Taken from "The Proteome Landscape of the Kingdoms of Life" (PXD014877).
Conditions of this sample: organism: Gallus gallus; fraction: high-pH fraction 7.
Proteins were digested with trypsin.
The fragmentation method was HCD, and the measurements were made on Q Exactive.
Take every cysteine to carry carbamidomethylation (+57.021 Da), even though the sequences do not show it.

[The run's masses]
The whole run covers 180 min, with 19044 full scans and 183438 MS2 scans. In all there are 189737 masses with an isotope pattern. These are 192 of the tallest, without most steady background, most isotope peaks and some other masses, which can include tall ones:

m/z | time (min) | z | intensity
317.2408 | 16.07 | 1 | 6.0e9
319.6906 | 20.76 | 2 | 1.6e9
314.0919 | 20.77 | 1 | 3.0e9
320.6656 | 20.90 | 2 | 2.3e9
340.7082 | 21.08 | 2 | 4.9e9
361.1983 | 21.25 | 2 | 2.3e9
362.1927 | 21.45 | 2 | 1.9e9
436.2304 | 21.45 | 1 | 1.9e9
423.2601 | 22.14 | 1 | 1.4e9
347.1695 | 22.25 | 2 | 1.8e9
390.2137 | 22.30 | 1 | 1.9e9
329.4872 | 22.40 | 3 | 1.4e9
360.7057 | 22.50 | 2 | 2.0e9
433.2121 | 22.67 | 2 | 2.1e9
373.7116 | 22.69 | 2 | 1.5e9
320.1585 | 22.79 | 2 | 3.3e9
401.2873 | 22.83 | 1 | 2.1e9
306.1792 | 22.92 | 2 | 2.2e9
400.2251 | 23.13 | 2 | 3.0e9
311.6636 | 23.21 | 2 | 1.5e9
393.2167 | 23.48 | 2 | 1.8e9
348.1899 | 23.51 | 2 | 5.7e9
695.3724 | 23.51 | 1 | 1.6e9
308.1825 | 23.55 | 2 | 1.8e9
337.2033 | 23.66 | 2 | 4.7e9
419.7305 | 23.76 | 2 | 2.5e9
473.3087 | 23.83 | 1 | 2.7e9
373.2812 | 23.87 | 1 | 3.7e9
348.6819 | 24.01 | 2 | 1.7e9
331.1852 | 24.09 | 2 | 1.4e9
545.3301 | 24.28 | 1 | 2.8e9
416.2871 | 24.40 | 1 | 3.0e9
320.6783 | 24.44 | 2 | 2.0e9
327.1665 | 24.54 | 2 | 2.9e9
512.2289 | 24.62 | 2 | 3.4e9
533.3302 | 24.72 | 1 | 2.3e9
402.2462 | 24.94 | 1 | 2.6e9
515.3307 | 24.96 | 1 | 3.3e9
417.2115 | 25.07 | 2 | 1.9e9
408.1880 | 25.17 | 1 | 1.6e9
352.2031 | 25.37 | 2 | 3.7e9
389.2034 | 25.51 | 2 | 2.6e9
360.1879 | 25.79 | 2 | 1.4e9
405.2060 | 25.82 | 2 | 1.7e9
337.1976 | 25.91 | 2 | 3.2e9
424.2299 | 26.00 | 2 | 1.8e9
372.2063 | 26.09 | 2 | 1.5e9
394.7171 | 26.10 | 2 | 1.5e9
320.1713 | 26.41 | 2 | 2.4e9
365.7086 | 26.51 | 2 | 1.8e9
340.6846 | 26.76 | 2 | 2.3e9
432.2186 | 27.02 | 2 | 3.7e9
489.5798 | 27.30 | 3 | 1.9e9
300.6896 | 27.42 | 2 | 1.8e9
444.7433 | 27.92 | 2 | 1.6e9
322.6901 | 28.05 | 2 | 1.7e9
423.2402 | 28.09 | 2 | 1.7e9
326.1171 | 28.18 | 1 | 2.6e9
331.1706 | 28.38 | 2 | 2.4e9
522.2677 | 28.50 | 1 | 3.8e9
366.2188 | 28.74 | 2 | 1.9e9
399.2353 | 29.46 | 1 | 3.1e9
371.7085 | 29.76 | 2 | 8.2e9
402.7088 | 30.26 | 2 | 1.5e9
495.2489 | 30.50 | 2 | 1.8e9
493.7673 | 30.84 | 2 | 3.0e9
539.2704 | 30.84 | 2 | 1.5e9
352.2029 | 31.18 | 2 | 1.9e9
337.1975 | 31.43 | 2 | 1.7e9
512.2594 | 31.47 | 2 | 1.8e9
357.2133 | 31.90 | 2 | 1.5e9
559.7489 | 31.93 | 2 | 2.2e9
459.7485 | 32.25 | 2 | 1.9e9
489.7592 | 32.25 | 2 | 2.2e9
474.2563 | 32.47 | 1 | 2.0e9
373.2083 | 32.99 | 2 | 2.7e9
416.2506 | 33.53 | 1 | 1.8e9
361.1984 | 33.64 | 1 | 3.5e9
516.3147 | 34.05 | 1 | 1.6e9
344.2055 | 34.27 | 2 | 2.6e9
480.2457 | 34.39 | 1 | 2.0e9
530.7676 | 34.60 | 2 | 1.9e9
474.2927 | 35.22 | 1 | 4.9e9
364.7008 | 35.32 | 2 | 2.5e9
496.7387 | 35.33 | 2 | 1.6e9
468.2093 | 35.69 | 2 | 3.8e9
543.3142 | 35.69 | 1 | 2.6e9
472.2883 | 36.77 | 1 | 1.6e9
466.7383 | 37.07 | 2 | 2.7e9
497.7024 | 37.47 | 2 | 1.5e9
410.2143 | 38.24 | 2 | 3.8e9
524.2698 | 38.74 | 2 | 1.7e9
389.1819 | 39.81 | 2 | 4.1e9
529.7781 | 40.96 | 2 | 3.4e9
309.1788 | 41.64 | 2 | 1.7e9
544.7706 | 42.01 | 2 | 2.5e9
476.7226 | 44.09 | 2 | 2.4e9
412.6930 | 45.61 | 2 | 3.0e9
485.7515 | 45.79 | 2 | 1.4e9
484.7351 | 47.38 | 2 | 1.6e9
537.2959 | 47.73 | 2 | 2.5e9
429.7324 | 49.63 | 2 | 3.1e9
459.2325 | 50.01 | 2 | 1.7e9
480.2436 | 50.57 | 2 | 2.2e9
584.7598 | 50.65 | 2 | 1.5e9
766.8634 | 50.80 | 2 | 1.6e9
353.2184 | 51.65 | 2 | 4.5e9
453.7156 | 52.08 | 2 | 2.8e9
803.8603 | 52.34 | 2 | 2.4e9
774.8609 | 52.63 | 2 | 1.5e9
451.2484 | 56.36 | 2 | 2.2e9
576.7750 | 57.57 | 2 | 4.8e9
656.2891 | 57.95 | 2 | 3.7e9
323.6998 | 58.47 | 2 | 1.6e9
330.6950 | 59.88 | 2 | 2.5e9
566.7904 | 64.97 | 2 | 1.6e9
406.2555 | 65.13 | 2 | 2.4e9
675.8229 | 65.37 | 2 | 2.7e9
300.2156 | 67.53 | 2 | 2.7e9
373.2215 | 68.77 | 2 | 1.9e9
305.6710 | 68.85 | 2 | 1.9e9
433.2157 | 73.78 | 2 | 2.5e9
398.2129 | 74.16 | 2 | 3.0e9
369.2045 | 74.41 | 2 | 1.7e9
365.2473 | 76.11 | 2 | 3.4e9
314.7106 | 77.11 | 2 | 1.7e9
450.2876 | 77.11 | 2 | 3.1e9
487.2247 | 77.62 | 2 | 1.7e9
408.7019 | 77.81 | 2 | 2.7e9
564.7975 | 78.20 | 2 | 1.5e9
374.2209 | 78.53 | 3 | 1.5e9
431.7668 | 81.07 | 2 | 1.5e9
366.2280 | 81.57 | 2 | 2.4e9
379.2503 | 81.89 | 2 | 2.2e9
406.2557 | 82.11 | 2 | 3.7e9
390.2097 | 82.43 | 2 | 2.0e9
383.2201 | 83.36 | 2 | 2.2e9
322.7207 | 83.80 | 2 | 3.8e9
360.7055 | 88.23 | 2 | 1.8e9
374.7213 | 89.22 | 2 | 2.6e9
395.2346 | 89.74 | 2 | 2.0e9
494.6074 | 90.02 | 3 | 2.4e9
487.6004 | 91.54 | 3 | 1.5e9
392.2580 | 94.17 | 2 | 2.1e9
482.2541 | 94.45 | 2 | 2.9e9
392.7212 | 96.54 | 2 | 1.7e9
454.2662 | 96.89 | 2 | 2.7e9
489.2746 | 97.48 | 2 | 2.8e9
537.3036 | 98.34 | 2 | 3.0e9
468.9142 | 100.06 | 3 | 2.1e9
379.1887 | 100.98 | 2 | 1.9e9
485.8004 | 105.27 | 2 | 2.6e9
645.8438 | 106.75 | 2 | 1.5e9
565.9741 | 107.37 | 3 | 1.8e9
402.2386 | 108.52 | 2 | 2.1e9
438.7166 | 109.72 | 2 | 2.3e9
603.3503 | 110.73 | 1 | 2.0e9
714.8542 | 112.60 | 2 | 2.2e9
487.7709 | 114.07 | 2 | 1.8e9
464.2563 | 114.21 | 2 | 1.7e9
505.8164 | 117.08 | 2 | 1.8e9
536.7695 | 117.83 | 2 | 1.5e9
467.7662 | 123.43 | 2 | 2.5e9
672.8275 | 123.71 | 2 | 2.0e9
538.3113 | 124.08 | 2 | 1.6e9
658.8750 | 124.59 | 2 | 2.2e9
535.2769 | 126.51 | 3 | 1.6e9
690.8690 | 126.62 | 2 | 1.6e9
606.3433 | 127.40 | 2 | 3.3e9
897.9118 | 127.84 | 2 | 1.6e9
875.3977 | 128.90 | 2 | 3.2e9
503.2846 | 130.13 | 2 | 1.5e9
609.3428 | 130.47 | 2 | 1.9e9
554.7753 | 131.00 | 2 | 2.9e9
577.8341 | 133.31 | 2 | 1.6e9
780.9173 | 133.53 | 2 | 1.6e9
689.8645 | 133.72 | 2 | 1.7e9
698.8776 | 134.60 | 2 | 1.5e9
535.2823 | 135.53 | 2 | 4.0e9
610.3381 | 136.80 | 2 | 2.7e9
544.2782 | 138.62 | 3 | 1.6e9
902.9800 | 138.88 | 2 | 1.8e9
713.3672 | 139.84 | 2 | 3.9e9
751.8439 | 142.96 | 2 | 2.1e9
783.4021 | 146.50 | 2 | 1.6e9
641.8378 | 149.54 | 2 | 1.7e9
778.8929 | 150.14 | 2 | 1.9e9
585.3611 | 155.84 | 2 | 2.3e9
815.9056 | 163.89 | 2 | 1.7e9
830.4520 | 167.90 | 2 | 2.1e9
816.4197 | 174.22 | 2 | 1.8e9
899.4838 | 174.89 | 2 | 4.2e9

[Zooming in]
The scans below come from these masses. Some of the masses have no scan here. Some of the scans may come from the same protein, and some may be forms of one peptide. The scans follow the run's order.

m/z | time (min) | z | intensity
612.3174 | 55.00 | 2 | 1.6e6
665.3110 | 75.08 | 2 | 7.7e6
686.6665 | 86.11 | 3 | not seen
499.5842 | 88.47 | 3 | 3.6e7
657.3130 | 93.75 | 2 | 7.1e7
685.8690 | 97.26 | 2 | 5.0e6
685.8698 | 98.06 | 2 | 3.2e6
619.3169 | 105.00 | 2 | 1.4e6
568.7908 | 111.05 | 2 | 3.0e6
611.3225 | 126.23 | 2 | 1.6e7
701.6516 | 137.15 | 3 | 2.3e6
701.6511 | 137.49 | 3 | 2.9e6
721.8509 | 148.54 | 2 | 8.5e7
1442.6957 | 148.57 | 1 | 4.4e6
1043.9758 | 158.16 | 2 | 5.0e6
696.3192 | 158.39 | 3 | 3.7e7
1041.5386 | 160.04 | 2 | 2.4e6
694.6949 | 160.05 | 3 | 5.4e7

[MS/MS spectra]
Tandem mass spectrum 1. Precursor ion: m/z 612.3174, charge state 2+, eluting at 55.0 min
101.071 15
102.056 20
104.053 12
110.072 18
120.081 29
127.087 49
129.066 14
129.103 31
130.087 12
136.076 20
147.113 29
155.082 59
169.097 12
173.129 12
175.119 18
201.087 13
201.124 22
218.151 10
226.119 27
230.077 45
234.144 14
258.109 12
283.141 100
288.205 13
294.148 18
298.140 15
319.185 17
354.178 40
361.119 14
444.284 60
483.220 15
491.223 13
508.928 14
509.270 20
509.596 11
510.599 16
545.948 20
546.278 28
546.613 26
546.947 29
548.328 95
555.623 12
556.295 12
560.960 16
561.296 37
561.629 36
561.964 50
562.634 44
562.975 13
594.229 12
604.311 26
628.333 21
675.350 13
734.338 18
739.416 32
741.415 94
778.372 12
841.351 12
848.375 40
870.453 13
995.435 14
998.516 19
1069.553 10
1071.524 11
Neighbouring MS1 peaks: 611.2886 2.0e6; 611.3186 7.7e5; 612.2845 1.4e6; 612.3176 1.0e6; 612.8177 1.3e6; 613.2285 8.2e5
Putative peptide: [Delta:H(2)C(2)]-AGAGAEPAEPLSK, probability 0.85
From: tRNA (uracil(54)-C(5))-methyltransferase (TRMT2A, A0A8V0ZM48)
Fragment ions: 147.11 is y1; 234.14 is y2; 444.28 is y4; 741.42 is y7; 870.45 is y8; 998.52 is y10; 1069.55 is y11; 155.08 is b2; 226.12 is b3; 283.14 is b4; 354.18 is b5; 483.22 is b6; 129.10 is y1-H2O; 130.09 is y1-NH3; 556.30 is y5-NH3; 127.09 is a2; 258.11 is internal-GAE; 298.14 is internal-AEP; 102.06 is immonium E

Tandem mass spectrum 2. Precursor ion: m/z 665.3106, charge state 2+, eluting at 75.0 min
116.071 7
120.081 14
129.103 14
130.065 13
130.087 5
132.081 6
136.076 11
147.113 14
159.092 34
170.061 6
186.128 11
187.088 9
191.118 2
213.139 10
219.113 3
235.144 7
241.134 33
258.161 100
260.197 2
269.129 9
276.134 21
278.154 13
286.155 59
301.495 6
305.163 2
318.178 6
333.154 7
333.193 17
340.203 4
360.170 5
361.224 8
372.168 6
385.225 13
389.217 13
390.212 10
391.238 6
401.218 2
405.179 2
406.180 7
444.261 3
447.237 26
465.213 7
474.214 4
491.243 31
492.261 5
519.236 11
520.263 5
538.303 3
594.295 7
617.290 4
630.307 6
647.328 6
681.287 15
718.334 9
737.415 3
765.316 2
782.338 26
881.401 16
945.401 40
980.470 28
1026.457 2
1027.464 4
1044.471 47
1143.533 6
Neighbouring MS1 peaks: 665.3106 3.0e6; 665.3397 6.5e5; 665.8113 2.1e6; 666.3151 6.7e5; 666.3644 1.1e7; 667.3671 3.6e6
Putative peptide: WVVYTSEM[Oxidation]NGK, probability 0.99
From: NADH dehydrogenase [ubiquinone] 1 alpha subcomplex subunit 12 (NDUFA12, F1NW95)
Fragment ions: 147.11 is y1; 318.18 is y3; 465.21 is y4; 681.29 is y6; 782.34 is y7; 945.40 is y8; 1044.47 is y9; 1143.53 is y10; 286.16 is b2; 385.23 is b3; 129.10 is y1-H2O; 130.09 is y1-NH3; 401.22 is y4-CH4SO; 617.29 is y6-CH4SO; 718.33 is y7-CH4SO; 765.32 is y7-NH3; 881.40 is y8-CH4SO; 980.47 is y9-CH4SO; 1026.46 is y9-H2O; 258.16 is a2; 136.08 is immonium Y; 159.09 is immonium W

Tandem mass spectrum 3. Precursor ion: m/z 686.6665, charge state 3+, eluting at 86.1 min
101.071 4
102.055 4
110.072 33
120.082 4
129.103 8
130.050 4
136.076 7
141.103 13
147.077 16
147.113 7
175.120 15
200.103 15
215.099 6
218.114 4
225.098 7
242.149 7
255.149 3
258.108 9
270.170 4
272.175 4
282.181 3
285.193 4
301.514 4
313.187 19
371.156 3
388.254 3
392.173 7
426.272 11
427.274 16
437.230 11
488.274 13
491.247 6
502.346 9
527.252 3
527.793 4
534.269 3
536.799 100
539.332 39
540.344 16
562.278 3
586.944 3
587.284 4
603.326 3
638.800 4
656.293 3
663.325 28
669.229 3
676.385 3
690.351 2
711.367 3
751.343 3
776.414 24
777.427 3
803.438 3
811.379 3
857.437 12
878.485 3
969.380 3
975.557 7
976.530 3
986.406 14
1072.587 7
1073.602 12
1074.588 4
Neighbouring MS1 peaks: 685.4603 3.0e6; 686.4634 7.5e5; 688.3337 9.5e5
Putative peptide: WLHSMTDDPPTTHPPVAR, probability 0.90
From: NADH dehydrogenase [ubiquinone] 1 alpha subcomplex subunit 12 (NDUFA12, F1NW95)
Fragment ions: 175.12 is y1; 539.33 is y5; 270.17 is y5^2+; 676.39 is y6; 777.43 is y7; 878.49 is y8; 488.27 is y9^2+; 1072.59 is y10; 536.80 is y10^2+; 811.38 is y15^2+; 586.94 is y16^3+; 437.23 is b3; 986.41 is b8; 527.79 is y10-H2O^2+; 751.34 is b13-H2O^2+; 272.18 is a2; 225.10 is internal-HS; 534.27 is internal-PPTTH; 110.07 is immonium H; 587.28 is y16^3+ iso1

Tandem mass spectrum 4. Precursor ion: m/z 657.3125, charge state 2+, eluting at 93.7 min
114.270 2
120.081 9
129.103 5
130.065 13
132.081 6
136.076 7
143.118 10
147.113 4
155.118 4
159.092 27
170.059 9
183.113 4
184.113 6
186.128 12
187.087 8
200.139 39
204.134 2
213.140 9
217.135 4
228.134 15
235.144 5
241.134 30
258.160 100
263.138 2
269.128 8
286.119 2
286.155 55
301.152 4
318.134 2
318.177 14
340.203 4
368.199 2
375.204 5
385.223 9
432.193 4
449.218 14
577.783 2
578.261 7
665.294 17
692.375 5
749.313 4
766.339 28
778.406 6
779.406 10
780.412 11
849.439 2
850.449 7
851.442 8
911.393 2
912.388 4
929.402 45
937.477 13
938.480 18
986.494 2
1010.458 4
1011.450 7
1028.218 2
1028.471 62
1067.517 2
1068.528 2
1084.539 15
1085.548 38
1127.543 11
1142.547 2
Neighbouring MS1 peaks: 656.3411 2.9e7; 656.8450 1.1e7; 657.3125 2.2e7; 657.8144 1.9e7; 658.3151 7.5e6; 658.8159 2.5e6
Against scan 2, the neutral mass is about 16.00 Da lighter. Shared peaks include scan 2's b2, b3, y1 and y3. Shifted by that mass: that scan's y4 to 449.22, y6 to 665.29, y7 to 766.34, y8 to 929.40, y9 to 1028.47.
Putative peptide: WVVYTSEMNGK, probability 0.99
From: NADH dehydrogenase [ubiquinone] 1 alpha subcomplex subunit 12 (NDUFA12, F1NW95)
Fragment ions: 147.11 is y1; 204.13 is y2; 318.18 is y3; 449.22 is y4; 578.26 is y5; 665.29 is y6; 766.34 is y7; 929.40 is y8; 1028.47 is y9; 1127.54 is y10; 286.16 is b2; 385.22 is b3; 129.10 is y1-H2O; 301.15 is y3-NH3; 432.19 is y4-NH3; 749.31 is y7-NH3; 911.39 is y8-H2O; 1010.46 is y9-H2O; 1011.45 is y9-NH3; 258.16 is a2; 235.14 is internal-VY-CO; 263.14 is internal-VY; 136.08 is immonium Y; 159.09 is immonium W

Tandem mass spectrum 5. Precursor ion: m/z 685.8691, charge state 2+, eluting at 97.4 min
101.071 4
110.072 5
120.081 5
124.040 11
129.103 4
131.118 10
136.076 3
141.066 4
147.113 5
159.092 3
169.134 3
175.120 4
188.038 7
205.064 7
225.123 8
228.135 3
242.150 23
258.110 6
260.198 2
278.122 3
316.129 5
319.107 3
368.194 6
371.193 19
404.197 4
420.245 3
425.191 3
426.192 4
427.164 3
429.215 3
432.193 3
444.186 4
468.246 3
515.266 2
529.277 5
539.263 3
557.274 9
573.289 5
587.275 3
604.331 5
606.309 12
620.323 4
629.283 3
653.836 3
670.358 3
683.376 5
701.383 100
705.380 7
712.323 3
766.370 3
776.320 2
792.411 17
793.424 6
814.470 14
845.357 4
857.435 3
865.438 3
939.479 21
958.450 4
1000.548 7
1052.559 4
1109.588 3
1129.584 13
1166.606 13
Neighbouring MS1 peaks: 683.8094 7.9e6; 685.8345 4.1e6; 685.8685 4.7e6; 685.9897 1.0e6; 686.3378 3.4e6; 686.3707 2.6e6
Putative peptide: IQEWIPPTTASK, probability 0.99
From: NADH dehydrogenase [ubiquinone] 1 alpha subcomplex subunit 12 (NDUFA12, F1NW95)
Fragment ions: 147.11 is y1; 604.33 is y6; 701.38 is y7; 814.47 is y8; 1000.55 is y9; 1129.58 is y10; 242.15 is b2; 371.19 is b3; 557.27 is b4; 670.36 is b5; 129.10 is y1-H2O; 683.38 is y7-H2O; 620.32 is y11-H2O^2+; 225.12 is b2-NH3; 539.26 is b4-H2O; 529.28 is a4; 258.11 is internal-QE; 316.13 is internal-EW; 429.22 is internal-EWI; 444.19 is internal-QEW; 468.25 is internal-PPTTA; 101.07 is immonium Q; 159.09 is immonium W
Likely co-fragmented peptide: GM[Oxidation]GGLFSVGETTAK (2+, m/z 685.83): 205.06 is b2; 319.11 is b4; 420.25 is y4; 432.19 is b5; 606.31 is y6; 705.38 is y7; 792.41 is y8; 939.48 is y9; 1052.56 is y10; 1109.59 is y11; 1166.61 is y12

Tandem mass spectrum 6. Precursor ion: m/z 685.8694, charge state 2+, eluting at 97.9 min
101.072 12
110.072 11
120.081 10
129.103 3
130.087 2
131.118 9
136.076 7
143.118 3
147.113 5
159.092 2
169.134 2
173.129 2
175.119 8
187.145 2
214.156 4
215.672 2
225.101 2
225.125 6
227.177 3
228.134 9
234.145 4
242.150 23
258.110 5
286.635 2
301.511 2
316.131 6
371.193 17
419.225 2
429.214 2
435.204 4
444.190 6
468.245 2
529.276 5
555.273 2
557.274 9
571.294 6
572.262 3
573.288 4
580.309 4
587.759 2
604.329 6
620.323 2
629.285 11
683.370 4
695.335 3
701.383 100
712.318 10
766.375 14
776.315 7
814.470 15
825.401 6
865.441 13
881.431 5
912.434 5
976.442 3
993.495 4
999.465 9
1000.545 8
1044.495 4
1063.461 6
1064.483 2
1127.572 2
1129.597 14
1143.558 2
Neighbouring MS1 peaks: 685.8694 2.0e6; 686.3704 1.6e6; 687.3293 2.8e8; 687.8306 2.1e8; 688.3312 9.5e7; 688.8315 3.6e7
Same precursor as scan 5. Shared peaks include scan 5's b3, b4, y1, y6, y7, y8, y9 and y10.
Putative peptide: IQEWIPPTTASK, probability 0.99
From: NADH dehydrogenase [ubiquinone] 1 alpha subcomplex subunit 12 (NDUFA12, F1NW95)
Fragment ions: 147.11 is y1; 234.15 is y2; 604.33 is y6; 701.38 is y7; 814.47 is y8; 1000.55 is y9; 1129.60 is y10; 242.15 is b2; 371.19 is b3; 557.27 is b4; 129.10 is y1-H2O; 130.09 is y1-NH3; 683.37 is y7-H2O; 620.32 is y11-H2O^2+; 225.13 is b2-NH3; 214.16 is a2; 529.28 is a4; 258.11 is internal-QE; 316.13 is internal-EW; 429.21 is internal-EWI; 444.19 is internal-QEW; 468.25 is internal-PPTTA; 101.07 is immonium Q; 159.09 is immonium W
Likely co-fragmented peptide: LTDHLDAVQSSLMGHM[Oxidation]ER (3+, m/z 685.99): 175.12 is y1; 580.31 is b5; 695.34 is b6; 766.38 is b7; 776.32 is y6; 865.44 is b8; 993.50 is b9; 1063.46 is y9

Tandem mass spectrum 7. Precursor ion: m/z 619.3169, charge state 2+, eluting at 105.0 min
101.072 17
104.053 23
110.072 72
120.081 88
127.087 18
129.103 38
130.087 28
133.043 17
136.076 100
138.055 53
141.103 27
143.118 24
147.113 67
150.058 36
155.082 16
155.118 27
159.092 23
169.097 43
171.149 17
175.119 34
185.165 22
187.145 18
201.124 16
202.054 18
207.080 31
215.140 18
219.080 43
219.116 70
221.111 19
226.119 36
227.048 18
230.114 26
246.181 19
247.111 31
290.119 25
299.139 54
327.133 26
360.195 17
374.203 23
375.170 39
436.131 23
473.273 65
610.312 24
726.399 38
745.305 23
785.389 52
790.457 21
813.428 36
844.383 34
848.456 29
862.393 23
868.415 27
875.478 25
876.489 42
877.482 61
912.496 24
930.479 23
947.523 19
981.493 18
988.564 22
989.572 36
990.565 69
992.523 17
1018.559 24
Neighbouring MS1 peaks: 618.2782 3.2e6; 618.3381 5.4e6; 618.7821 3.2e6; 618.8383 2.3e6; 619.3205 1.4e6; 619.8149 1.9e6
Putative peptide: AM[Oxidation]AVDLFPQTK via the M+1 peak, probability 0.99
From: tRNA (uracil(54)-C(5))-methyltransferase (TRMT2A, A0A8V0ZM48)
Fragment ions: 147.11 is y1; 473.27 is y4; 848.46 is y7; 947.52 is y8; 1018.56 is y9; 219.08 is b2; 290.12 is b3; 129.10 is y1-H2O; 130.09 is y1-NH3; 155.08 is b2-CH4SO; 226.12 is b3-CH4SO; 610.31 is p-NH3^2+; 101.07 is immonium Q; 104.05 is immonium M; 120.08 is immonium F

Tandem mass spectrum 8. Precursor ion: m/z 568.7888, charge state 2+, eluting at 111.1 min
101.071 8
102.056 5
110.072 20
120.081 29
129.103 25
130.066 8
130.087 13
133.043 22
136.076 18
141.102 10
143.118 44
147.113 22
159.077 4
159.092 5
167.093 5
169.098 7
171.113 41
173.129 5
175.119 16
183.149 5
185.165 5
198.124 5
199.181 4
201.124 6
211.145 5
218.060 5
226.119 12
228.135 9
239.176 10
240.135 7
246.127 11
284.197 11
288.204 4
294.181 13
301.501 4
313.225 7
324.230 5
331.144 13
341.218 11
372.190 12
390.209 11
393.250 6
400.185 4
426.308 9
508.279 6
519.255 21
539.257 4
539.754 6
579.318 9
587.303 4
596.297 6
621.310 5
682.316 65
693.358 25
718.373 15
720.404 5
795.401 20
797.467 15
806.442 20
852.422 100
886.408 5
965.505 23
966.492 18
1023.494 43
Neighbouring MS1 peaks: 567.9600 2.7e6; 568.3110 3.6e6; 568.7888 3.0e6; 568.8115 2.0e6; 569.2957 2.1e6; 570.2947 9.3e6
Putative peptide: IGCLNADVFK, probability 0.90
From: Adhesion G protein-coupled receptor A3 (ADGRA3, A0A8V0Y2M4)
Fragment ions: 147.11 is y1; 294.18 is y2; 393.25 is y3; 508.28 is y4; 579.32 is y5; 693.36 is y6; 806.44 is y7; 1023.49 is y9; 171.11 is b2; 331.14 is b3; 129.10 is y1-H2O; 130.09 is y1-NH3; 143.12 is a2; 400.19 is internal-NADV; 120.08 is immonium F; 133.04 is immonium C(cam)

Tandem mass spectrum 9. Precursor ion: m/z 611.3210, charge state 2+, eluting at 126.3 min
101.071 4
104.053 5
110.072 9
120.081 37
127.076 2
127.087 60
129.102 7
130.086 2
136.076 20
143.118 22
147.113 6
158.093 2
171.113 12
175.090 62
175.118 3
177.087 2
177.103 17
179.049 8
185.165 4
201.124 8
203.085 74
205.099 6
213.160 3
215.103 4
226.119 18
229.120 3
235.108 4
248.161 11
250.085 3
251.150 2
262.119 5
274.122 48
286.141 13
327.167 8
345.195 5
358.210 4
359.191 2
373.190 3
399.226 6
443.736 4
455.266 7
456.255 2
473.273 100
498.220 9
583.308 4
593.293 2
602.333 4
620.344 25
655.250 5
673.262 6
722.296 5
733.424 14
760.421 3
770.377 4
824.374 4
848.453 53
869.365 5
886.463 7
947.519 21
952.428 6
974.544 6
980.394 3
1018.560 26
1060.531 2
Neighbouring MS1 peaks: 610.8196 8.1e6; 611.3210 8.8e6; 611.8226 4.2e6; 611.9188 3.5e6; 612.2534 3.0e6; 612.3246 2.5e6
Putative peptide: AMAVDLFPQTK via the M+1 peak, probability 0.99
From: tRNA (uracil(54)-C(5))-methyltransferase (TRMT2A, A0A8V0ZM48)
Fragment ions: 147.11 is y1; 248.16 is y2; 473.27 is y4; 620.34 is y5; 733.42 is y6; 848.45 is y7; 947.52 is y8; 1018.56 is y9; 203.09 is b2; 274.12 is b3; 373.19 is b4; 129.10 is y1-H2O; 130.09 is y1-NH3; 358.21 is y3-H2O; 359.19 is y3-NH3; 455.27 is y4-H2O; 602.33 is y5-H2O; 175.09 is a2; 345.20 is a4; 143.12 is internal-AV-CO; 171.11 is internal-AV; 201.12 is internal-DL-CO; 215.10 is internal-VD; 226.12 is internal-PQ; 229.12 is internal-DL; 286.14 is internal-AVD; 327.17 is internal-PQT; 399.23 is internal-AVDL; 101.07 is immonium Q; 104.05 is immonium M; 120.08 is immonium F

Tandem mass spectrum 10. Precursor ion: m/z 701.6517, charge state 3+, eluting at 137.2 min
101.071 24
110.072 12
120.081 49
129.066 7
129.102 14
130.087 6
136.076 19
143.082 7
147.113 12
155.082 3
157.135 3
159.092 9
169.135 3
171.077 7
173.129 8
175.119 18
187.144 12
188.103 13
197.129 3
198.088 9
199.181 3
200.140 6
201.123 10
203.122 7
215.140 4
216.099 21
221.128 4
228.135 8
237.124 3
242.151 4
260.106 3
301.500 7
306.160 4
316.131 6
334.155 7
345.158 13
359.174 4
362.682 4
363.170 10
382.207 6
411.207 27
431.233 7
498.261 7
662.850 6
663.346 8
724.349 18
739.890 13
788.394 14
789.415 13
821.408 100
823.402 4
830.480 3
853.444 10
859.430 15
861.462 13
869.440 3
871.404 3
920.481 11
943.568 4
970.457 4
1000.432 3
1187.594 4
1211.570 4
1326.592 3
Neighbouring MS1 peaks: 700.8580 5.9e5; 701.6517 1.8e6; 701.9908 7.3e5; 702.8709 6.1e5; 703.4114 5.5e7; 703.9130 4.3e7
Putative peptide: NTFWEVDGSM[Oxidation]VPPEWHR, probability 0.99
From: NADH dehydrogenase [ubiquinone] 1 alpha subcomplex subunit 12 (NDUFA12, F1NW95)
Fragment ions: 175.12 is y1; 498.26 is y3; 724.35 is y5; 362.68 is y5^2+; 821.41 is y6; 411.21 is y6^2+; 920.48 is y7; 1211.57 is y10; 1326.59 is y11; 216.10 is b2; 363.17 is b3; 198.09 is b2-H2O; 345.16 is b3-H2O; 188.10 is a2; 169.14 is internal-VP-CO; 197.13 is internal-VP; 306.16 is internal-FW-CO; 316.13 is internal-WE; 334.16 is internal-FW; 110.07 is immonium H; 120.08 is immonium F; 159.09 is immonium W

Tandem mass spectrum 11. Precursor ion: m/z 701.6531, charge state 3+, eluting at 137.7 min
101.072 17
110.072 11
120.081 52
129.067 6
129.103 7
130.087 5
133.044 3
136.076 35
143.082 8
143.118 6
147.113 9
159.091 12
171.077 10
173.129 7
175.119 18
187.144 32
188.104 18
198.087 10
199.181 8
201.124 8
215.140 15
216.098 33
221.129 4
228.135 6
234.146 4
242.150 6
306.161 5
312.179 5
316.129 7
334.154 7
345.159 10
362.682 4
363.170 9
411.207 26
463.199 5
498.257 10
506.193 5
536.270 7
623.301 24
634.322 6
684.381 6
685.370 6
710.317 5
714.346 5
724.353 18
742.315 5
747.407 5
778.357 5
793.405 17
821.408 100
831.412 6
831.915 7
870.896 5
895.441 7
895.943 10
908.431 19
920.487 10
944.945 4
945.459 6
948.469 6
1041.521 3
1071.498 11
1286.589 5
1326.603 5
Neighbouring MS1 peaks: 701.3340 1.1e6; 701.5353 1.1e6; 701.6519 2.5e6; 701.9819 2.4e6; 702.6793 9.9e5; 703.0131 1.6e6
Same precursor as scan 10. Recurring here: that scan's b3, y1, y3, y5, y5^2+, y6, y6^2+ and y11.
Putative peptide: NTFWEVDGSM[Oxidation]VPPEWHR, probability 0.99
From: NADH dehydrogenase [ubiquinone] 1 alpha subcomplex subunit 12 (NDUFA12, F1NW95)
Fragment ions: 175.12 is y1; 312.18 is y2; 498.26 is y3; 724.35 is y5; 362.68 is y5^2+; 821.41 is y6; 411.21 is y6^2+; 1326.60 is y11; 870.90 is y14^2+; 216.10 is b2; 363.17 is b3; 198.09 is b2-H2O; 345.16 is b3-H2O; 188.10 is a2; 306.16 is internal-FW-CO; 316.13 is internal-WE; 334.15 is internal-FW; 463.20 is internal-FWE; 110.07 is immonium H; 120.08 is immonium F; 159.09 is immonium W

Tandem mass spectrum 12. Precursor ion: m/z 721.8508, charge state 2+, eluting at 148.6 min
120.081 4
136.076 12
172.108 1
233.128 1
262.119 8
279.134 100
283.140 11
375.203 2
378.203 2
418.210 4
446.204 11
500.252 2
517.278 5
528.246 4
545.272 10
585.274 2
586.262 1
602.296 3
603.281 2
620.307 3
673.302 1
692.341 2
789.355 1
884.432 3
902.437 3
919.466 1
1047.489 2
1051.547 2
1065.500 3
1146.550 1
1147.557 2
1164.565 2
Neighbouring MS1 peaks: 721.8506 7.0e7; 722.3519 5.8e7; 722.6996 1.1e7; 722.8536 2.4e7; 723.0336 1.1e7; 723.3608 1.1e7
Putative peptide: FNLSGTPGQYVPY, probability 0.99
From: NADH dehydrogenase [ubiquinone] 1 alpha subcomplex subunit 12 (NDUFA12, F1NW95)
Fragment ions: 279.13 is y2; 378.20 is y3; 262.12 is b2; 375.20 is b3; 620.31 is b6; 902.44 is b9; 1065.50 is b10; 1164.57 is b11; 602.30 is b6-H2O; 603.28 is b6-NH3; 884.43 is b9-H2O; 1047.49 is b10-H2O; 1146.55 is b11-H2O; 283.14 is internal-PGQ; 446.20 is internal-PGQY; 545.27 is internal-PGQYV; 120.08 is immonium F; 136.08 is immonium Y; 1147.56 is b11-H2O iso1

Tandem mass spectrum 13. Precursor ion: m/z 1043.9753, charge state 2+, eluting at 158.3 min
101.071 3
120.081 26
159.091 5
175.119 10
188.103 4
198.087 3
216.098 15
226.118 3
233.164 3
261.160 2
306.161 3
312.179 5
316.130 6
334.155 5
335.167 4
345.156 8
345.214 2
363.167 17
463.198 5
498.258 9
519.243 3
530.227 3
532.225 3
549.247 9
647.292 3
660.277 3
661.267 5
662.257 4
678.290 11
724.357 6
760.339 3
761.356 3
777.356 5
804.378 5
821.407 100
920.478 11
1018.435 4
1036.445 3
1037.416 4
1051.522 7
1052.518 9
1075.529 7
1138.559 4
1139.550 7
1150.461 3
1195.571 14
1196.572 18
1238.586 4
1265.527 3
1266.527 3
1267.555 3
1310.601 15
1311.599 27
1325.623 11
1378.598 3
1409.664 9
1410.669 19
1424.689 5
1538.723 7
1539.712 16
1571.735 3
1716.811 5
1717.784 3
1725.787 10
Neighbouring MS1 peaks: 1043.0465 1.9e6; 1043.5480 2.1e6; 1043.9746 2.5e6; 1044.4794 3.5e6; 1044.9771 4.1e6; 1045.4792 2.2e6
Against scan 10, the neutral mass is about 16.00 Da lighter. The peaks in common include scan 10's b2, b3, y1, y3, y5, y6 and y7. Shifted by that mass: that scan's y10 to 1195.57, y11 to 1310.60.
Putative peptide: NTFWEVDGSMVPPEWHR, probability 0.99
From: NADH dehydrogenase [ubiquinone] 1 alpha subcomplex subunit 12 (NDUFA12, F1NW95)
Fragment ions: 175.12 is y1; 312.18 is y2; 498.26 is y3; 724.36 is y5; 821.41 is y6; 920.48 is y7; 1051.52 is y8; 1138.56 is y9; 1195.57 is y10; 1310.60 is y11; 1409.66 is y12; 1538.72 is y13; 216.10 is b2; 363.17 is b3; 549.25 is b4; 678.29 is b5; 777.36 is b6; 1036.45 is b9; 804.38 is y6-NH3; 647.29 is y11-NH3^2+; 198.09 is b2-H2O; 345.16 is b3-H2O; 532.23 is b4-NH3; 660.28 is b5-H2O; 661.27 is b5-NH3; 760.34 is b6-NH3; 1018.44 is b9-H2O; 1150.46 is b10-NH3; 188.10 is a2; 335.17 is a3; 306.16 is internal-FW-CO; 316.13 is internal-WE; 334.16 is internal-FW; 463.20 is internal-FWE; 530.23 is internal-WEVD; 120.08 is immonium F; 159.09 is immonium W; 1052.52 is y8 iso1; 1196.57 is y10 iso1

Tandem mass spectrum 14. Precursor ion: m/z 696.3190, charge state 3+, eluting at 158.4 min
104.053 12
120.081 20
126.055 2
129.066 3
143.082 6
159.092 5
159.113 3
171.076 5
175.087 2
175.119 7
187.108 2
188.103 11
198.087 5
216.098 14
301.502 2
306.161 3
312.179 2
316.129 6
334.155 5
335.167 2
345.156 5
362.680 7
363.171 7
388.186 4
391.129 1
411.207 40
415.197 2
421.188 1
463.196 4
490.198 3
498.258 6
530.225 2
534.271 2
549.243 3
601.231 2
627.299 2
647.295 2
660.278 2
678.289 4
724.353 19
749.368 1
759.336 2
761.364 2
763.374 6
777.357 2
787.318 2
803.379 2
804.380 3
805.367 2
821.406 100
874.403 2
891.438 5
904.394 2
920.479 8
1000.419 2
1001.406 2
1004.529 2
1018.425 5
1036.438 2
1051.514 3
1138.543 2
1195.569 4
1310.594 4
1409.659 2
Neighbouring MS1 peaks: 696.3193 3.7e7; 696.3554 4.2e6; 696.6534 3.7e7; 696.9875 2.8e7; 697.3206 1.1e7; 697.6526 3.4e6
Same neutral mass as scan 13, at another charge and at about the same time. The peaks in common include scan 13's y5, y6, y7, y8, y9, y10, y11 and y12.
Putative peptide: NTFWEVDGSMVPPEWHR, probability 0.99
From: NADH dehydrogenase [ubiquinone] 1 alpha subcomplex subunit 12 (NDUFA12, F1NW95)
Fragment ions: 175.12 is y1; 312.18 is y2; 498.26 is y3; 627.30 is y4; 724.35 is y5; 362.68 is y5^2+; 821.41 is y6; 411.21 is y6^2+; 920.48 is y7; 1051.51 is y8; 1138.54 is y9; 1195.57 is y10; 1310.59 is y11; 1409.66 is y12; 216.10 is b2; 363.17 is b3; 549.24 is b4; 678.29 is b5; 777.36 is b6; 1036.44 is b9; 804.38 is y6-NH3; 198.09 is b2-H2O; 345.16 is b3-H2O; 660.28 is b5-H2O; 1018.43 is b9-H2O; 188.10 is a2; 306.16 is internal-FW-CO; 316.13 is internal-WE; 334.16 is internal-FW; 391.13 is internal-DGSM; 415.20 is internal-WEV; 463.20 is internal-FWE; 530.23 is internal-WEVD; 647.30 is internal-PPEWH; 104.05 is immonium M; 120.08 is immonium F; 159.09 is immonium W

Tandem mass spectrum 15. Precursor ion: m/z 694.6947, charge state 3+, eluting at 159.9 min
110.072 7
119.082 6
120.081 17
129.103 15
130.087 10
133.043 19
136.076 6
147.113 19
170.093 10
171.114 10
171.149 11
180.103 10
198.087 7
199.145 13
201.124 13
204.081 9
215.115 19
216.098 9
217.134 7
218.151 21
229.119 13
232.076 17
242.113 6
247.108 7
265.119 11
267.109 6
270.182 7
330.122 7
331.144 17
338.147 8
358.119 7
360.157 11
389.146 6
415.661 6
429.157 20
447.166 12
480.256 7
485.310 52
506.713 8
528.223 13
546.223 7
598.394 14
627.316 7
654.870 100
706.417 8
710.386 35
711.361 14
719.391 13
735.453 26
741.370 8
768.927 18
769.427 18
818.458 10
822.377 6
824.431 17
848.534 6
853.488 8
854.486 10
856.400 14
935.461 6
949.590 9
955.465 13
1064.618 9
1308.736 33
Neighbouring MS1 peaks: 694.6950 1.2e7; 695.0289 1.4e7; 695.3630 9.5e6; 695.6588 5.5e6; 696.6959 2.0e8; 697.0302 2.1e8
Putative peptide: GGTCAVVEPFDTIHIPAVAK, probability 0.99
From: tRNA (uracil(54)-C(5))-methyltransferase (TRMT2A, A0A8V0ZM48)
Fragment ions: 147.11 is y1; 218.15 is y2; 485.31 is y5; 598.39 is y6; 735.45 is y7; 848.53 is y8; 949.59 is y9; 1064.62 is y10; 1308.74 is y12; 654.87 is y12^2+; 719.39 is y13^2+; 768.93 is y14^2+; 818.46 is y15^2+; 216.10 is b3; 447.17 is b5; 129.10 is y1-H2O; 130.09 is y1-NH3; 201.12 is y2-NH3; 710.39 is y13-H2O^2+; 198.09 is b3-H2O; 358.12 is b4-H2O; 429.16 is b5-H2O; 528.22 is b6-H2O; 171.11 is internal-AV; 171.15 is internal-VV-CO; 199.15 is internal-VV; 204.08 is internal-CA-CO; 229.12 is internal-VE; 232.08 is internal-CA; 270.18 is internal-AVV; 331.14 is internal-CAV; 360.16 is internal-PFD; 110.07 is immonium H; 120.08 is immonium F; 133.04 is immonium C(cam); 769.43 is y14^2+ iso1
Likely co-fragmented peptide: LM[Oxidation]MDGHEVTVVDNFFTGR (3+, m/z 695.33): 480.26 is y4; 741.37 is y6; 856.40 is y7; 955.47 is y8

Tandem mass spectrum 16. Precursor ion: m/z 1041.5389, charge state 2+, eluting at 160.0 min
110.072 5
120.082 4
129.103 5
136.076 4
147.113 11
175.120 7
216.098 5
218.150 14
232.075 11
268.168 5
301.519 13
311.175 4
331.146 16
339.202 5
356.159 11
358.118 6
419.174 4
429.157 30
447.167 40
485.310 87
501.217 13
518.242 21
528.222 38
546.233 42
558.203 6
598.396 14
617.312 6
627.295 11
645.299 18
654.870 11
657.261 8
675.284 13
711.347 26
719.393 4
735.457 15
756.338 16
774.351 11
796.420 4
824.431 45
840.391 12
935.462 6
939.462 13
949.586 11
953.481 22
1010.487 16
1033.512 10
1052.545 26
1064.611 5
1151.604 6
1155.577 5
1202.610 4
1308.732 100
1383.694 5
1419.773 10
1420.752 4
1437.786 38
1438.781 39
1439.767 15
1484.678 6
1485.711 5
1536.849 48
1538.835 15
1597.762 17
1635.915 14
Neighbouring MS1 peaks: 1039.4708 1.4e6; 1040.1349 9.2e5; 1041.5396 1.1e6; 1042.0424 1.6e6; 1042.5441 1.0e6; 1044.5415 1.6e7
Same neutral mass as scan 15, in a different charge state and at about the same time. Shared peaks include scan 15's y5, y6, y7, y9, y10, y12, y12^2+ and y13^2+.
Putative peptide: GGTCAVVEPFDTIHIPAVAK, probability 0.99
From: tRNA (uracil(54)-C(5))-methyltransferase (TRMT2A, A0A8V0ZM48)
Fragment ions: 147.11 is y1; 218.15 is y2; 485.31 is y5; 598.40 is y6; 735.46 is y7; 949.59 is y9; 1064.61 is y10; 1308.73 is y12; 654.87 is y12^2+; 1437.79 is y13; 719.39 is y13^2+; 1536.85 is y14; 1635.92 is y15; 216.10 is b3; 447.17 is b5; 546.23 is b6; 645.30 is b7; 774.35 is b8; 1484.68 is b14; 1597.76 is b15; 129.10 is y1-H2O; 1419.77 is y13-H2O; 1420.75 is y13-NH3; 358.12 is b4-H2O; 429.16 is b5-H2O; 528.22 is b6-H2O; 627.30 is b7-H2O; 756.34 is b8-H2O; 419.17 is a5; 518.24 is a6; 617.31 is a7; 232.08 is internal-CA; 268.17 is internal-PAV; 331.15 is internal-CAV; 339.20 is internal-PAVA; 711.35 is internal-PFDTIH; 110.07 is immonium H; 120.08 is immonium F; 1438.78 is y13 iso1

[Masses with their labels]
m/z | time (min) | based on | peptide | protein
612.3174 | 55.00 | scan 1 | [Delta:H(2)C(2)]-AGAGAEPAEPLSK | TRMT2A
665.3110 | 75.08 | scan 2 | WVVYTSEM[Oxidation]NGK | NDUFA12
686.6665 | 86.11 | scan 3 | WLHSMTDDPPTTHPPVAR | NDUFA12
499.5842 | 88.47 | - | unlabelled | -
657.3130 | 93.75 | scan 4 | WVVYTSEMNGK | NDUFA12
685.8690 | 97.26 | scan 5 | IQEWIPPTTASK | NDUFA12
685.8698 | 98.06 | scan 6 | IQEWIPPTTASK | NDUFA12
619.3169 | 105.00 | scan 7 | AM[Oxidation]AVDLFPQTK via the M+1 peak | TRMT2A
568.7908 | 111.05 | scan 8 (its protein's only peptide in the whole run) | IGCLNADVFK | ADGRA3 (rests on one peptide)
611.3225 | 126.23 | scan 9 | AMAVDLFPQTK via the M+1 peak | TRMT2A
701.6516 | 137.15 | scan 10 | NTFWEVDGSM[Oxidation]VPPEWHR | NDUFA12
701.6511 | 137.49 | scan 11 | NTFWEVDGSM[Oxidation]VPPEWHR | NDUFA12
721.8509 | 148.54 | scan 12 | FNLSGTPGQYVPY | NDUFA12
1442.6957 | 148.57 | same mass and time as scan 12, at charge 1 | FNLSGTPGQYVPY | NDUFA12
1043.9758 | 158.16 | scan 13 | NTFWEVDGSMVPPEWHR | NDUFA12
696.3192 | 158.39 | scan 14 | NTFWEVDGSMVPPEWHR | NDUFA12
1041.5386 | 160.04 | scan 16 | GGTCAVVEPFDTIHIPAVAK | TRMT2A
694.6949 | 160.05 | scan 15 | GGTCAVVEPFDTIHIPAVAK | TRMT2A

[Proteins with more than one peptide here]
- Scans 1, 7, 9, 15 and 16: 3 peptides of tRNA (uracil(54)-C(5))-methyltransferase (TRMT2A, A0A8V0ZM48). These scans cover residues 112-124, 225-244 and 526-536 of its 602 residues.
- Scans 2, 3, 4, 5, 6, 10, 11, 12, 13 and 14: 5 peptides of NADH dehydrogenase [ubiquinone] 1 alpha subcomplex subunit 12 (NDUFA12, F1NW95). These scans cover residues 62-107, 116-128 and 135-146 of its 146 residues.